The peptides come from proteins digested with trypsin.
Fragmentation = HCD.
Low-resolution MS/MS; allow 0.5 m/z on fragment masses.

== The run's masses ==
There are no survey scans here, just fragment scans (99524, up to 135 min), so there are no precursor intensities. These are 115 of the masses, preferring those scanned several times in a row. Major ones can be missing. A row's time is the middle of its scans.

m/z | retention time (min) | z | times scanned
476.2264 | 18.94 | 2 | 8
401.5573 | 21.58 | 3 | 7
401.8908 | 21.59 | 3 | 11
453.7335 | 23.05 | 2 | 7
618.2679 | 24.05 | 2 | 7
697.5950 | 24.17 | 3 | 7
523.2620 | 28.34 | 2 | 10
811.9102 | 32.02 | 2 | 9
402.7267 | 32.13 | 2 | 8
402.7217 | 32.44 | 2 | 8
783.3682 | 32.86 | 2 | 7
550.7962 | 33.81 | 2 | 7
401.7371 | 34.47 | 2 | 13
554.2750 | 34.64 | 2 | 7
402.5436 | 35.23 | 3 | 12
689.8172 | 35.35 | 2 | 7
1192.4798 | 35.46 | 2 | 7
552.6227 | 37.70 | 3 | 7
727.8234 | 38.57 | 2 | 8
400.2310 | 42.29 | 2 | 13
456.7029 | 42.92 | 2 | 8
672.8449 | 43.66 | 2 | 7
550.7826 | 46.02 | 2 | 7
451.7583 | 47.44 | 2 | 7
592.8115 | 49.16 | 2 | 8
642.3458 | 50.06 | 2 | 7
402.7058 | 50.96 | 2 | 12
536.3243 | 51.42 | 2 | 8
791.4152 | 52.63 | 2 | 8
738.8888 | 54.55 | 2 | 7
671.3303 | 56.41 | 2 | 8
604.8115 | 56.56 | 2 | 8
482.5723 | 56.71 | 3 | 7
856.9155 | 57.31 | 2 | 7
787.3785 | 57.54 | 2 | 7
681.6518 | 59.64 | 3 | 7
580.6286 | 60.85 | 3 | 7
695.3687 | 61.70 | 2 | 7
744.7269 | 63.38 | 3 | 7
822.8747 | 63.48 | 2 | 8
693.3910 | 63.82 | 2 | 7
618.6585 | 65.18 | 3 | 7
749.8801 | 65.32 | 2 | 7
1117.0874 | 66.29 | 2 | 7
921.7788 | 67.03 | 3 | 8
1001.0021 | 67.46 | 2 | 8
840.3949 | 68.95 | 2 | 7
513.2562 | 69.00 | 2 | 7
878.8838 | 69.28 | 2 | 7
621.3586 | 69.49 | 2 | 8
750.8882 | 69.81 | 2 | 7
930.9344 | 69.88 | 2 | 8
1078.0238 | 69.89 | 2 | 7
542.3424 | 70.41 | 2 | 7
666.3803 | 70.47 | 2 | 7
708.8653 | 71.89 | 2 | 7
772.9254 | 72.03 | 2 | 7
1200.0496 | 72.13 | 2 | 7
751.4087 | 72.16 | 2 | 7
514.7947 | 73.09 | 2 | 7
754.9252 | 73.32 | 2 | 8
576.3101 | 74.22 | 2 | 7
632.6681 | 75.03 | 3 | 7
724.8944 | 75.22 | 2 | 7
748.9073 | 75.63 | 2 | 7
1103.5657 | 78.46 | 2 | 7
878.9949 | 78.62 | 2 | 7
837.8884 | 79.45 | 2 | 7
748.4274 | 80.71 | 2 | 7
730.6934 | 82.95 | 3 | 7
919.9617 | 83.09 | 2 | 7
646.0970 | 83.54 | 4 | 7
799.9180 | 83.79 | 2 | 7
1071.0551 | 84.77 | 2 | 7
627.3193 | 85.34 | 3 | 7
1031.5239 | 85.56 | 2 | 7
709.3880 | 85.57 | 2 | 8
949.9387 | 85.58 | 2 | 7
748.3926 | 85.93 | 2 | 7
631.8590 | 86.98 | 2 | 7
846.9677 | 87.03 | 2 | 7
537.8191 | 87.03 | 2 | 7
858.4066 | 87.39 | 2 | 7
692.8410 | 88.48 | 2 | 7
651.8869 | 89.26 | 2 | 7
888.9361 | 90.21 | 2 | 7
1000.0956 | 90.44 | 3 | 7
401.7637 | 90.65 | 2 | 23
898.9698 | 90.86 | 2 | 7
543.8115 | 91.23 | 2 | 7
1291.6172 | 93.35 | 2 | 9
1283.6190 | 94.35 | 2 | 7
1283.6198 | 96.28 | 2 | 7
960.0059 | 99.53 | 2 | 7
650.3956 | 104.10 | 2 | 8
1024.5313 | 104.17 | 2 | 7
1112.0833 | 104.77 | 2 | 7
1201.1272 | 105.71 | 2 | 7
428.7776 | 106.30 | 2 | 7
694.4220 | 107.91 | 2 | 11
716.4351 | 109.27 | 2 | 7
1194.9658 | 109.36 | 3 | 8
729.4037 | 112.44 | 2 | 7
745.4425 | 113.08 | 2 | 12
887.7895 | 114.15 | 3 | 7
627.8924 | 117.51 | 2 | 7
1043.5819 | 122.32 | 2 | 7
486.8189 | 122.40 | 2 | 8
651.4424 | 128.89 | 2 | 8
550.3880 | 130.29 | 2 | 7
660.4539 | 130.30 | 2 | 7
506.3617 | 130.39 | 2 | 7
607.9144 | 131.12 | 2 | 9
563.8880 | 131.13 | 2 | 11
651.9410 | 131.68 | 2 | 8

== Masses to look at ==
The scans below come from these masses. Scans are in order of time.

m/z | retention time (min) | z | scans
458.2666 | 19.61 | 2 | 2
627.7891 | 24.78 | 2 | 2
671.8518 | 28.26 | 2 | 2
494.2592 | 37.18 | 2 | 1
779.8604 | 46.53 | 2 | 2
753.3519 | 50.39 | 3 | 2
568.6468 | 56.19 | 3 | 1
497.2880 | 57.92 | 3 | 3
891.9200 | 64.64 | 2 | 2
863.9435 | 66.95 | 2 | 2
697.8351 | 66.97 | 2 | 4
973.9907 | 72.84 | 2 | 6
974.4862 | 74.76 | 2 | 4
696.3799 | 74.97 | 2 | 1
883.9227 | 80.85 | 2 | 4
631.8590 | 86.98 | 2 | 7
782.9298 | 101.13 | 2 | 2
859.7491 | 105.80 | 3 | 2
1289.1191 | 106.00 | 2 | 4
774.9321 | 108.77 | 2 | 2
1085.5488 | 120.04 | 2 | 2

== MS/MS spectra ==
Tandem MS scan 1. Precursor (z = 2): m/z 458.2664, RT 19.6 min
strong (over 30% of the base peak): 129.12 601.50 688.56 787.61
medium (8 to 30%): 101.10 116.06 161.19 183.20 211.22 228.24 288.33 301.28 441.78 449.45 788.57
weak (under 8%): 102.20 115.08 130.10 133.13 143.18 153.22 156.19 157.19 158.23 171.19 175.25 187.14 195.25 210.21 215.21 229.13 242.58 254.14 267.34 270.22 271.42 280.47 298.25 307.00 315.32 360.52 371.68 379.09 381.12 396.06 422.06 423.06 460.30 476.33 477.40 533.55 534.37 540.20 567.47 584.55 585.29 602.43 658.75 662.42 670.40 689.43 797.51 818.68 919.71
Interpreted peaks: 175.25 [y1]; 288.33 [y2]; 601.50 [y5]; 301.28 [y5 2+]; 688.56 [y6]; 787.61 [y7]; 228.24 [b2]; 315.32 [b3]; 157.19 [y1-H2O]; 670.40 [y6-H2O]; 210.21 [b2-H2O]; 211.22 [b2-NH3]; 298.25 [b3-NH3]; 101.10 [a1]; 449.45 [prec-H2O 2+]; 602.43 [y5 13C]; 689.43 [y6 13C]; 788.57 [y7 13C]
Top hit: KVSPSELR (very high, 99%)

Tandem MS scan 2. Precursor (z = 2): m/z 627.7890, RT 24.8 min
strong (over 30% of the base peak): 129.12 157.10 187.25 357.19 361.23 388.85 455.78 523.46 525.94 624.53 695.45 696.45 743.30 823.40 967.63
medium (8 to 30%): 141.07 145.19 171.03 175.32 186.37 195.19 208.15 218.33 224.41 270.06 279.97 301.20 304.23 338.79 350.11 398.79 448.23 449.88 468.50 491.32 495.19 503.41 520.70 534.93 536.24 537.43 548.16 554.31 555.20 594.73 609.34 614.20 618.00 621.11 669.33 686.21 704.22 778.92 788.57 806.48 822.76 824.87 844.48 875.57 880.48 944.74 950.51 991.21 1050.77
Interpreted peaks: 175.32 [y1]; 523.46 [y5]; 624.53 [y6]; 695.45 [y7]; 823.40 [y8]; 880.48 [y9]; 967.63 [y10]; 534.93 [y11 2+]; 187.25 [b2]; 357.19 [b4-H2O]; 696.45 [y7 13C]
Top hit: DATSGQATYGAGR (very high, 99%)

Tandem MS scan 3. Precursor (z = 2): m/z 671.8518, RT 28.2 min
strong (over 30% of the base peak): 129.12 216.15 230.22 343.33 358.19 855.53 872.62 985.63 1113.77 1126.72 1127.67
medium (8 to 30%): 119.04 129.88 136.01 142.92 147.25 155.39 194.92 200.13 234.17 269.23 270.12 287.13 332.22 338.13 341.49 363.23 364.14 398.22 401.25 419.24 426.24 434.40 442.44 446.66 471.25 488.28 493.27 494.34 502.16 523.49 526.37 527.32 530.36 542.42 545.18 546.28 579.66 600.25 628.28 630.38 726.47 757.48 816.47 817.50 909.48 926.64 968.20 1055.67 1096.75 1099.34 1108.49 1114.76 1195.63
Interpreted peaks: 147.25 [y1]; 343.33 [y3]; 542.42 [y5]; 757.48 [y7]; 872.62 [y8]; 985.63 [y9]; 1113.77 [y10]; 230.22 [b2]; 358.19 [b3]; 129.12 [y1-H2O]; 1096.75 [y10-NH3]; 471.25 [b4 or y4]; 855.53 [b8-NH3 or y8-NH3]; 1114.76 [y10 13C]
Top hit: TQQLDQSAQPVK (very high, 99%)

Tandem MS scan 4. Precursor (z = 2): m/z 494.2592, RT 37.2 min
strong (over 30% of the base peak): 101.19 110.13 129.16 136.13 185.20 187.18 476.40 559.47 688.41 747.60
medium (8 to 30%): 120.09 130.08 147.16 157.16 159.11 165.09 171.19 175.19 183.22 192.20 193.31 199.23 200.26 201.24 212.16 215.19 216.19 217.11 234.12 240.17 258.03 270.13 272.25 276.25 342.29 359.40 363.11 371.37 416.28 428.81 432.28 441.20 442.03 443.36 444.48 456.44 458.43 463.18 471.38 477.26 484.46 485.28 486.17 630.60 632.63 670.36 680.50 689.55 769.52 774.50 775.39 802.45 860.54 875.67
Interpreted peaks: 175.19 [y1]; 359.40 [y3]; 458.43 [y4]; 559.47 [y5]; 688.41 [y6]; 187.18 [b2]; 157.16 [y1-H2O]; 342.29 [y3-NH3]; 159.11 [a2]; 272.25 [y2 or a3]; 485.28 [prec-H2O 2+]; 689.55 [y6 13C]
Top hit: DAIETVSPR (very high, 99%)

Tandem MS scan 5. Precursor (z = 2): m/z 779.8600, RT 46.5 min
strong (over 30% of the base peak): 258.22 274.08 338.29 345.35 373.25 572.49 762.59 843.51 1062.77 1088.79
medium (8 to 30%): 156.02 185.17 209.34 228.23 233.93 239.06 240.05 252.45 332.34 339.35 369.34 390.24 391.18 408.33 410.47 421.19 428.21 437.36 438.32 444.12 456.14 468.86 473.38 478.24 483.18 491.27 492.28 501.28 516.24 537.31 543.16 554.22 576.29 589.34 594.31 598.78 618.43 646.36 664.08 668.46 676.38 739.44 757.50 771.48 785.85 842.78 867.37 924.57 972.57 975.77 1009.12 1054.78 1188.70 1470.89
Interpreted peaks: 338.29 [y2]; 739.44 [y7]; 867.37 [y8]; 924.57 [y9]; 1188.70 [y11]; 258.22 [b2]; 240.05 [b2-H2O]; 618.43 [b5-NH3]; 444.12 [a4]
Top hit: EQLTYGQSAGADYR (high, 90%)

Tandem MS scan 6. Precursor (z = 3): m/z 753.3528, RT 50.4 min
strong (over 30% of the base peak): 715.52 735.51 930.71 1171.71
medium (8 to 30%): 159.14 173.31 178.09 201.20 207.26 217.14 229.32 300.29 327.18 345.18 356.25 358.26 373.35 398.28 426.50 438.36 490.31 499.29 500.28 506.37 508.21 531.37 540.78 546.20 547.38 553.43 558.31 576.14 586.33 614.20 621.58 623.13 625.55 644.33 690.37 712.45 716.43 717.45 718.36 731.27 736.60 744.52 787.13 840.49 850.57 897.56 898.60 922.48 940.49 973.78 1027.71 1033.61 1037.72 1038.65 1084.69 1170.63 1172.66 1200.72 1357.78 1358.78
Interpreted peaks: 490.31 [y5]; 547.38 [y6]; 715.52 [y8]; 930.71 [y10]; 201.20 [b2]; 300.29 [b3]; 621.58 [b6]; 922.48 [b9]; 1037.72 [b10]; 1200.72 [b11]; 1033.61 [b21-H2O 2+]; 173.31 [a2]; 358.26 [y4-H2O or y8 2+]; 716.43 [y8 13C]; 1038.65 [b10 13C]
Top hit: SIVIHADADDYQTNPAGNSGGR (very high, 99%)

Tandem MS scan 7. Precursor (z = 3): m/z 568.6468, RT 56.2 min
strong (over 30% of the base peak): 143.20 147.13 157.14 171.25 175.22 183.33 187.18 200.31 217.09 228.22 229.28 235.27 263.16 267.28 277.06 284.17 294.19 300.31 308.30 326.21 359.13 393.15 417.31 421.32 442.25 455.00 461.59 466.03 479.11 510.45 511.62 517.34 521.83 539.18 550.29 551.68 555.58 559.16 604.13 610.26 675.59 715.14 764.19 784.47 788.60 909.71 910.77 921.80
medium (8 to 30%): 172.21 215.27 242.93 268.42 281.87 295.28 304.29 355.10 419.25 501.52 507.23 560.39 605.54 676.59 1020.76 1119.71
Interpreted peaks: 175.22 [y1]; 304.29 [y2]; 417.31 [y3]; 784.47 [y8]; 393.15 [y8 2+]; 461.59 [y9 2+]; 1020.76 [y10]; 1119.71 [y11]; 610.26 [y12 2+]; 715.14 [y14 2+]; 788.60 [y15 2+]; 157.14 [y1-H2O]; 355.10 [b4-H2O]
Top hit: GAM[Oxidation]PLVVVHGGGPVIER (very high, 99%)

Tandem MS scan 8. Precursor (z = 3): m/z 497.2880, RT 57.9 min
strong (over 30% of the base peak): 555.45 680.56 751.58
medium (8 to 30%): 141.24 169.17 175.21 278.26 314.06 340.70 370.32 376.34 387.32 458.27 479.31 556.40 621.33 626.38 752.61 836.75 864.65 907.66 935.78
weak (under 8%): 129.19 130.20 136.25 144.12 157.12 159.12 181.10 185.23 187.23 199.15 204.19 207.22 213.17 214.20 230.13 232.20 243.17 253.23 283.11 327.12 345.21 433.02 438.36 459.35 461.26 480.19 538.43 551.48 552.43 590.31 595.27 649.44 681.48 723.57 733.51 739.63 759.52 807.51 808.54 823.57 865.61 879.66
Interpreted peaks: 175.21 [y1]; 387.32 [y3]; 458.27 [y4]; 555.45 [y5]; 278.26 [y5 2+]; 626.38 [y6]; 314.06 [y6 2+]; 739.63 [y7]; 438.36 [b4]; 551.48 [b5]; 680.56 [b6]; 340.70 [b6 2+]; 751.58 [b7]; 376.34 [b7 2+]; 864.65 [b8]; 433.02 [b8 2+]; 935.78 [b9]; 733.51 [b7-H2O]; 370.32 [y7 2+ or y3-NH3]; 556.40 [y5 13C]; 681.48 [b6 13C]; 752.61 [b7 13C]; 865.61 [b8 13C]
Top hit: IRPALEALAPAPDR (very high, 99%)

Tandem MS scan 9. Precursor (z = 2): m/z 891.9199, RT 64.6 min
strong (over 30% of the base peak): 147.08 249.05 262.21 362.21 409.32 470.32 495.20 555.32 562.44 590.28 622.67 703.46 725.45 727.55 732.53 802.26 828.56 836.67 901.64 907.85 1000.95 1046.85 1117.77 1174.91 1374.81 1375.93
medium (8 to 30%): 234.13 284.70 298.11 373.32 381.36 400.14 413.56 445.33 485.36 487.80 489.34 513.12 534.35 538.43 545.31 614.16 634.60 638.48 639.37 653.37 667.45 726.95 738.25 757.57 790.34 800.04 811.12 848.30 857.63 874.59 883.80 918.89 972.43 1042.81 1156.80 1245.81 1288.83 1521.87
Interpreted peaks: 147.08 [y1]; 562.44 [y5]; 790.34 [y7]; 1046.85 [y9]; 1117.77 [y10]; 1245.81 [y11]; 1374.81 [y12]; 1521.87 [y13]; 262.21 [b2]; 409.32 [b3]; 538.43 [b4]; 545.31 [y5-NH3]; 848.30 [b7-NH3]; 381.36 [a3]; 638.48 [a5]; 234.13 [y2 or a2]
Top hit: M[Oxidation]NFEQAQQEVNTLSK (very high, 99%)

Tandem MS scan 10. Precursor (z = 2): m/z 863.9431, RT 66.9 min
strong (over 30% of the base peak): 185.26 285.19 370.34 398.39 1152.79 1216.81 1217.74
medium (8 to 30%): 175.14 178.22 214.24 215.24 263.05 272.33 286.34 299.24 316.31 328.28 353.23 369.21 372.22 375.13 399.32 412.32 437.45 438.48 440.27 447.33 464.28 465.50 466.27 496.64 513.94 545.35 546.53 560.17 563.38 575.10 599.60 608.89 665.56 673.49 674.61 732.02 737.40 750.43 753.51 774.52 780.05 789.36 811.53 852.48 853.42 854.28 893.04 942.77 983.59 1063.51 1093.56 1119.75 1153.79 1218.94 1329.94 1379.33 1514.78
Interpreted peaks: 175.14 [y1]; 737.40 [y7]; 852.48 [y8]; 1119.75 [y11]; 1216.81 [y12]; 608.89 [y12 2+]; 1329.94 [y13]; 214.24 [b2]; 285.19 [b3]; 398.39 [b4]; 665.56 [b7]; 370.34 [a4]; 399.32 [b4 13C]; 1217.74 [y12 13C]
Top hit: VNAIIPGPIDGTEGM[Oxidation]AR (very high, 99%)

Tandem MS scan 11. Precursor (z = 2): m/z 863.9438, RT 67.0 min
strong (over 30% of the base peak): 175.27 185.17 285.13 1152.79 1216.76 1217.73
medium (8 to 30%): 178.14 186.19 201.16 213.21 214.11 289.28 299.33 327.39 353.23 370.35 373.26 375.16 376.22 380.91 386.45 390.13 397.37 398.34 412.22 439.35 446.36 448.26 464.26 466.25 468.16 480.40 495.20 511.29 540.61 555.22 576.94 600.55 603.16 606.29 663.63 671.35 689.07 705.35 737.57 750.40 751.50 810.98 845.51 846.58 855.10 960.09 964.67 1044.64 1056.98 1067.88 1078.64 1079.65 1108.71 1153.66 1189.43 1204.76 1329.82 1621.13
The same precursor as scan 10 and at about the same time. Recurring here: that scan's b3, b4, y1, y7, y12 and y13.
Interpreted peaks: 175.27 [y1]; 737.57 [y7]; 1216.76 [y12]; 1329.82 [y13]; 285.13 [b3]; 398.34 [b4]; 511.29 [b5]; 375.16 [y3-H2O]; 376.22 [y3-NH3]; 370.35 [a4]; 855.10 [prec-H2O 2+]; 1217.73 [y12 13C]
Top hit: VNAIIPGPIDGTEGM[Oxidation]AR (high, 90%)

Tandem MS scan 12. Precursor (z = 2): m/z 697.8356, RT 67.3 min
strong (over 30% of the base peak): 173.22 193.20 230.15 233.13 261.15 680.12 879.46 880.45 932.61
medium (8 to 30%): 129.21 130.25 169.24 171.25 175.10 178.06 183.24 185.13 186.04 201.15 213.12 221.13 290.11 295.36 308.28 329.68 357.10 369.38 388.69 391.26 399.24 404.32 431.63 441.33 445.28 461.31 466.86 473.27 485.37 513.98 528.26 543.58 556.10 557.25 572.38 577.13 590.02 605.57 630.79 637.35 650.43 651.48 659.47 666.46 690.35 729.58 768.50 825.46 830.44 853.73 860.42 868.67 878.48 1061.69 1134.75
Interpreted peaks: 175.10 [y1]; 651.48 [y5]; 932.61 [y8]; 466.86 [y8 2+]; 1134.75 [y10]; 261.15 [b2]; 445.28 [b4-H2O]; 233.13 [a2]
Top hit: M[Oxidation]LSDPIADM[Oxidation]LTR (high, 90%)

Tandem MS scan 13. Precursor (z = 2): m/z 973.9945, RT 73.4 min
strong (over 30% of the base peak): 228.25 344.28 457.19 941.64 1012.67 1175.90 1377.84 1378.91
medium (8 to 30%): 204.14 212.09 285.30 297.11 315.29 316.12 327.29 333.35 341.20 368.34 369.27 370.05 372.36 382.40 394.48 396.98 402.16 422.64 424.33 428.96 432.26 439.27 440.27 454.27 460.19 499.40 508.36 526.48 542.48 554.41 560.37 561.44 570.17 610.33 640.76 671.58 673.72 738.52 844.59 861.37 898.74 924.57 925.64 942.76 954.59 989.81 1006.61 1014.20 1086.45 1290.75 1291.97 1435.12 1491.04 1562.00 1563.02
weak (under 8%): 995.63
Interpreted peaks: 204.14 [y2]; 333.35 [y3]; 432.26 [y4]; 560.37 [y5]; 673.72 [y6]; 844.59 [y8]; 941.64 [y9]; 1012.67 [y10]; 1175.90 [y11]; 1290.75 [y12]; 1377.84 [y13]; 1491.04 [y14]; 1562.00 [y15]; 228.25 [b2]; 315.29 [b3]; 457.19 [b5]; 1006.61 [b10]; 924.57 [y9-NH3]; 995.63 [y10-NH3]; 368.34 [b4-H2O]; 369.27 [b4-NH3]; 439.27 [b5-H2O]; 440.27 [b5-NH3]; 542.48 [a6 or y5-H2O]; 925.64 [y9-NH3 13C]; 942.76 [y9 13C]; 1378.91 [y13 13C]
Top hit: LNSAAISDYAPNGLQVEGK (very high, 99%)

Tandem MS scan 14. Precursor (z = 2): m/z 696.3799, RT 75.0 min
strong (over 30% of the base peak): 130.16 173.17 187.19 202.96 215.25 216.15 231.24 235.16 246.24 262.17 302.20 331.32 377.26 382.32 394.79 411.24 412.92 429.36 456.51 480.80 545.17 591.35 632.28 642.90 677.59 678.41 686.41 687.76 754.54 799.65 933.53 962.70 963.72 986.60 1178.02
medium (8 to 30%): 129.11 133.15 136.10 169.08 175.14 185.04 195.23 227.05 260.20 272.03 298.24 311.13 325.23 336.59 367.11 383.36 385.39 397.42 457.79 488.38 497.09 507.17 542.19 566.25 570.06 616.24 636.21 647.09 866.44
Interpreted peaks: 175.14 [y1]; 246.24 [y2]; 456.51 [y4]; 686.41 [y6]; 799.65 [y7]; 962.70 [y8]; 1178.02 [y10]; 215.25 [b2]; 302.20 [b3]; 187.19 [a2]; 687.76 [prec-H2O 2+]; 136.10 [immonium Y]; 963.72 [y8 13C]
Top hit: TISQYIETPLAR (very high, 99%)

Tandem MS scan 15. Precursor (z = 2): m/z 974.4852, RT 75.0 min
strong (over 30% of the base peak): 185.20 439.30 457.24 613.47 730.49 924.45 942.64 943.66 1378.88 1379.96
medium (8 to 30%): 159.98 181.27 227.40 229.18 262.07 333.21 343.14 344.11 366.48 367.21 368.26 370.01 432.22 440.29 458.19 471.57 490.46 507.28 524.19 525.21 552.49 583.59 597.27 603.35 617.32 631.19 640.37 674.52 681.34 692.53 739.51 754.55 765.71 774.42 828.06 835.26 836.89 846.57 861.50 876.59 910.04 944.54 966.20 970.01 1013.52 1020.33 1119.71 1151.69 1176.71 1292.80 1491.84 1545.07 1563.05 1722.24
Against scan 13, this peptide measures about 0.98 Da heavier. Recurring here: scan 13's b5, y3 and y4.
Interpreted peaks: 333.21 [y3]; 432.22 [y4]; 730.49 [y7]; 942.64 [y9]; 1013.52 [y10]; 507.28 [y10 2+]; 1176.71 [y11]; 1378.88 [y13]; 1491.84 [y14]; 1563.05 [y15]; 457.24 [b5]; 368.26 [b4-H2O]; 439.30 [b5-H2O]; 552.49 [b6-H2O]; 640.37 [b7-NH3]; 754.55 [b8-H2O]; 458.19 [b5 13C]; 943.66 [y9 13C]; 1379.96 [y13 13C]
Top hit: LNSAAISDYAPN[Deamidated]GLQVEGK (high, 95%)

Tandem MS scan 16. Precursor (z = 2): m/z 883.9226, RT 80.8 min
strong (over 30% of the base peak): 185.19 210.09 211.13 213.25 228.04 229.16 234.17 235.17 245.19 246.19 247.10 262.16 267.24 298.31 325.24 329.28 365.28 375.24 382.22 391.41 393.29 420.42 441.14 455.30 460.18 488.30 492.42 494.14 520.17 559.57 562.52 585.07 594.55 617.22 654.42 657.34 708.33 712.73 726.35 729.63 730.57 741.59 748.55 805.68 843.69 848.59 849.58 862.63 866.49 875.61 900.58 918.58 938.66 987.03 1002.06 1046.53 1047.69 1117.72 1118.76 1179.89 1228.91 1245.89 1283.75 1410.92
Against scan 9, the neutral mass is about 15.99 Da lighter. Recurring here: scan 9's y5, y9, y10 and y11. Moved by the same mass: that scan's b3 to 393.29.
Interpreted peaks: 234.17 [y2]; 562.52 [y5]; 918.58 [y8]; 1046.53 [y9]; 1117.72 [y10]; 559.57 [y10 2+]; 1245.89 [y11]; 393.29 [b3]; 375.24 [b3-H2O]; 365.28 [a3]; 1118.76 [y10 13C]
Top hit: MNFEQAQQEVNTLSK (very high, 99%)

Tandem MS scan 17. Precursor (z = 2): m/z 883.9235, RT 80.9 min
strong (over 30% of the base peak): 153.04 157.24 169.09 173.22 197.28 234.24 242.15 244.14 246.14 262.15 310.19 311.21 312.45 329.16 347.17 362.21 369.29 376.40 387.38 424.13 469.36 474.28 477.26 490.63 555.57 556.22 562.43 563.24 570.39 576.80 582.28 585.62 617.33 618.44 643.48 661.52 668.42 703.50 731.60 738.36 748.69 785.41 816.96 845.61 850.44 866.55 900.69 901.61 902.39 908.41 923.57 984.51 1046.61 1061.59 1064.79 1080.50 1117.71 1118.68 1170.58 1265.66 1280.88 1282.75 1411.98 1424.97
Same precursor as scan 16 and at about the same time. Shared peaks include scan 16's y2, y5, y9 and y10.
Interpreted peaks: 234.24 [y2]; 347.17 [y3]; 562.43 [y5]; 661.52 [y6]; 1046.61 [y9]; 1117.71 [y10]; 246.14 [b2]
Top hit: MNFEQAQQEVNTLSK (very high, 99%)

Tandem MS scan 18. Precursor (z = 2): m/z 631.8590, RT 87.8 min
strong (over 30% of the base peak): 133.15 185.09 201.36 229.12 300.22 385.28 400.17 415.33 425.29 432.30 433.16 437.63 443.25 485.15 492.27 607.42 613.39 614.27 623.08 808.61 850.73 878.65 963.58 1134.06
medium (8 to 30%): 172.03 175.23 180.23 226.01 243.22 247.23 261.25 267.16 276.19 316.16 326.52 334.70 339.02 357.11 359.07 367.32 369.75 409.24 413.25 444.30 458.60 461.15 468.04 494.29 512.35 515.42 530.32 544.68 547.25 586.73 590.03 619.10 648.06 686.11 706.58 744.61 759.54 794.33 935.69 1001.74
Interpreted peaks: 175.23 [y1]; 494.29 [y4]; 607.42 [y5]; 706.58 [y6]; 963.58 [y9]; 229.12 [b2]; 300.22 [b3]; 413.25 [b4]; 385.28 [a4]; 623.08 [prec-H2O 2+]
Top hit: LDALGSVLYVGR (very high, 99%)

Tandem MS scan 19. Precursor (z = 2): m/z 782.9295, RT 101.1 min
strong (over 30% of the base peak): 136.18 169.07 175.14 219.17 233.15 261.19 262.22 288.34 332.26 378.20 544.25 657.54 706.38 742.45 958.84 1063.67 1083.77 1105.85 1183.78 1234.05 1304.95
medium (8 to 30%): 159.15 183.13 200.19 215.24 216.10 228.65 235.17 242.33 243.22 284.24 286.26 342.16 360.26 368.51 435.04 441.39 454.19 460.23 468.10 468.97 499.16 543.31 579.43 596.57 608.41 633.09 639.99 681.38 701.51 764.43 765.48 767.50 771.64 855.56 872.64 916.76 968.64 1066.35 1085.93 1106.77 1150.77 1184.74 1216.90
Interpreted peaks: 175.14 [y1]; 544.25 [y5]; 657.54 [y6]; 958.84 [y9]; 1105.85 [y10]; 1234.05 [y11]; 1304.95 [y12]; 261.19 [b2]; 332.26 [b3]; 460.23 [b4]; 233.15 [a2]; 579.43 [a5]; 767.50 [a7]; 1106.77 [y10 13C]
Top hit: M[Oxidation]IAQFSTIIAAINR (very high, 99%)

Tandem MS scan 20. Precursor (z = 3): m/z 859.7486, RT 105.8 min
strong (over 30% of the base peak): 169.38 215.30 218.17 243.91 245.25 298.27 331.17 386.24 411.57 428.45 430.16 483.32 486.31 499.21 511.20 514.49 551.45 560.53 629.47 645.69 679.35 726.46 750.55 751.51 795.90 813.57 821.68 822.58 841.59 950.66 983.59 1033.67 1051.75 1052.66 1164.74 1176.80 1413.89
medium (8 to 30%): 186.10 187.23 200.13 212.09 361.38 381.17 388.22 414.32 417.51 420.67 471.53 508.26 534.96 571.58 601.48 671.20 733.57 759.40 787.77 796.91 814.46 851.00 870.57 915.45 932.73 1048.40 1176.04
Interpreted peaks: 218.17 [y2]; 331.17 [y3]; 388.22 [y4]; 551.45 [y5]; 679.35 [y6]; 750.55 [y7]; 821.68 [y8]; 411.57 [y8 2+]; 950.66 [y9]; 1051.75 [y10]; 1164.74 [y11]; 200.13 [b3]; 386.24 [b5]; 499.21 [b6]; 671.20 [b8]; 813.57 [b10]; 870.57 [b11]; 983.59 [b12]; 1413.89 [b16]; 733.57 [y7-NH3]; 932.73 [y9-H2O]; 751.51 [y7 13C]
Top hit: AAGGEIGDAAGIADEDLTEAAQYGIAK (very high, 99%)

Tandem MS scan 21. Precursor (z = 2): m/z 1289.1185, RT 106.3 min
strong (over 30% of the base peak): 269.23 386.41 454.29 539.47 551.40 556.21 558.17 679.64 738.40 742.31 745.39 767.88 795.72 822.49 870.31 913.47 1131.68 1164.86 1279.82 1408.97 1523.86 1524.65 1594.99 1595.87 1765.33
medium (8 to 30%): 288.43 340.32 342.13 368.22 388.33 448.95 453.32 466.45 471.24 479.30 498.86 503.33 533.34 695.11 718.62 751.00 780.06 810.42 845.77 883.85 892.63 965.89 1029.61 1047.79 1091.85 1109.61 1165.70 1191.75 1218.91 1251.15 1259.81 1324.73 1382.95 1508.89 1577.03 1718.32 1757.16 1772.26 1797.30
Same neutral mass as scan 20, at another charge and at about the same time. The peaks in common include scan 20's b5, b11, y4, y5, y6 and y11.
Interpreted peaks: 388.33 [y4]; 551.40 [y5]; 679.64 [y6]; 1164.86 [y11]; 1279.82 [y12]; 1408.97 [y13]; 1523.86 [y14]; 1594.99 [y15]; 1765.33 [y17]; 386.41 [b5]; 556.21 [b7]; 742.31 [b9]; 870.31 [b11]; 1757.16 [b19]; 1577.03 [y15-H2O]; 845.77 [y16-H2O 2+]; 368.22 [b5-H2O]; 1508.89 [b17-H2O]; 1165.70 [y11 13C]; 1595.87 [y15 13C]
Top hit: AAGGEIGDAAGIADEDLTEAAQYGIAK (very high, 99%)

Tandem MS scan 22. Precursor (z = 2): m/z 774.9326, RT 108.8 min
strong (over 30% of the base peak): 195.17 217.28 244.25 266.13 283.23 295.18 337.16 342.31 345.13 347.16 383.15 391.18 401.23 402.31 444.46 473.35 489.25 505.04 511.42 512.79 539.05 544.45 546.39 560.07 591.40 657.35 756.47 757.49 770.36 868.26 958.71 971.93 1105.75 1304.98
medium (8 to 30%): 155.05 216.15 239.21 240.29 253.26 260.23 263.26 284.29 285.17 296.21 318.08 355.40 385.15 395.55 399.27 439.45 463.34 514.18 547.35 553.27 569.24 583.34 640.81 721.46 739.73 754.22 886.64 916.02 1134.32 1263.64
Against scan 19, this peptide measures about 15.99 Da lighter. Recurring here: scan 19's y5, y9, y10 and y12. Shifted by that mass: that scan's b4 to 444.46.
Interpreted peaks: 473.35 [y4]; 544.45 [y5]; 958.71 [y9]; 1105.75 [y10]; 1304.98 [y12]; 444.46 [b4]; 591.40 [b5]; 217.28 [a2]
Top hit: MIAQFSTIIAAINR (very high, 99%)

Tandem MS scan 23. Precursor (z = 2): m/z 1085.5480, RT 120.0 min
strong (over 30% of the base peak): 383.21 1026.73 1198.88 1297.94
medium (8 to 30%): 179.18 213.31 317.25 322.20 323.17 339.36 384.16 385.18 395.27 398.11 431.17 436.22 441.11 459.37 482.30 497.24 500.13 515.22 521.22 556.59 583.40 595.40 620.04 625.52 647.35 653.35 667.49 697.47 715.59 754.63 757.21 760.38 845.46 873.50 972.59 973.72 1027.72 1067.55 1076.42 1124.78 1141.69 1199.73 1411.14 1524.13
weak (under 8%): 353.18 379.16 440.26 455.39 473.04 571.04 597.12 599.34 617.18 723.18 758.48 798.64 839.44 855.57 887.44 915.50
Interpreted peaks: 317.25 [y3]; 715.59 [y7]; 1026.73 [y10]; 1141.69 [y11]; 1198.88 [y12]; 1297.94 [y13]; 1411.14 [y14]; 1524.13 [y15]; 431.17 [b4]; 647.35 [b6]; 760.38 [b7]; 873.50 [b8]; 972.59 [b9]; 798.64 [y8-H2O]; 1124.78 [y11-NH3]; 500.13 [b5-H2O]; 855.57 [b8-H2O]; 845.46 [a8]; 973.72 [b9 13C]; 1027.72 [y10 13C]; 1199.73 [y12 13C]
Top hit: DGEESELLVGDPITGLLDAAR (very high, 99%)

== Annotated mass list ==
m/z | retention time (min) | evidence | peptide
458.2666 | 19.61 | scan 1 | KVSPSELR
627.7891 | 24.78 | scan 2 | DATSGQATYGAGR
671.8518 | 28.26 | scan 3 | TQQLDQSAQPVK
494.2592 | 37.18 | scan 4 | DAIETVSPR
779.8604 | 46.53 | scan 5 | EQLTYGQSAGADYR
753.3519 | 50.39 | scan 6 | SIVIHADADDYQTNPAGNSGGR
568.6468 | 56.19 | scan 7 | GAM[Oxidation]PLVVVHGGGPVIER
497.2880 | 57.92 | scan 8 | IRPALEALAPAPDR
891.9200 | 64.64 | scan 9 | M[Oxidation]NFEQAQQEVNTLSK
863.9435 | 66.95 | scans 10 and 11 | VNAIIPGPIDGTEGM[Oxidation]AR
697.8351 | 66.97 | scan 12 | M[Oxidation]LSDPIADM[Oxidation]LTR
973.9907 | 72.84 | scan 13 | LNSAAISDYAPNGLQVEGK
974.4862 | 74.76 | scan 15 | LNSAAISDYAPN[Deamidated]GLQVEGK
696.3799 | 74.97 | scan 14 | TISQYIETPLAR
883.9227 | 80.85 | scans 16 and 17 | MNFEQAQQEVNTLSK
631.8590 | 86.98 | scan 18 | LDALGSVLYVGR
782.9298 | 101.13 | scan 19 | M[Oxidation]IAQFSTIIAAINR
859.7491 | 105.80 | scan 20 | AAGGEIGDAAGIADEDLTEAAQYGIAK
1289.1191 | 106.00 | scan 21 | AAGGEIGDAAGIADEDLTEAAQYGIAK
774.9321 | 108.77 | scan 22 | MIAQFSTIIAAINR
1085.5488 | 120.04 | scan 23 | DGEESELLVGDPITGLLDAAR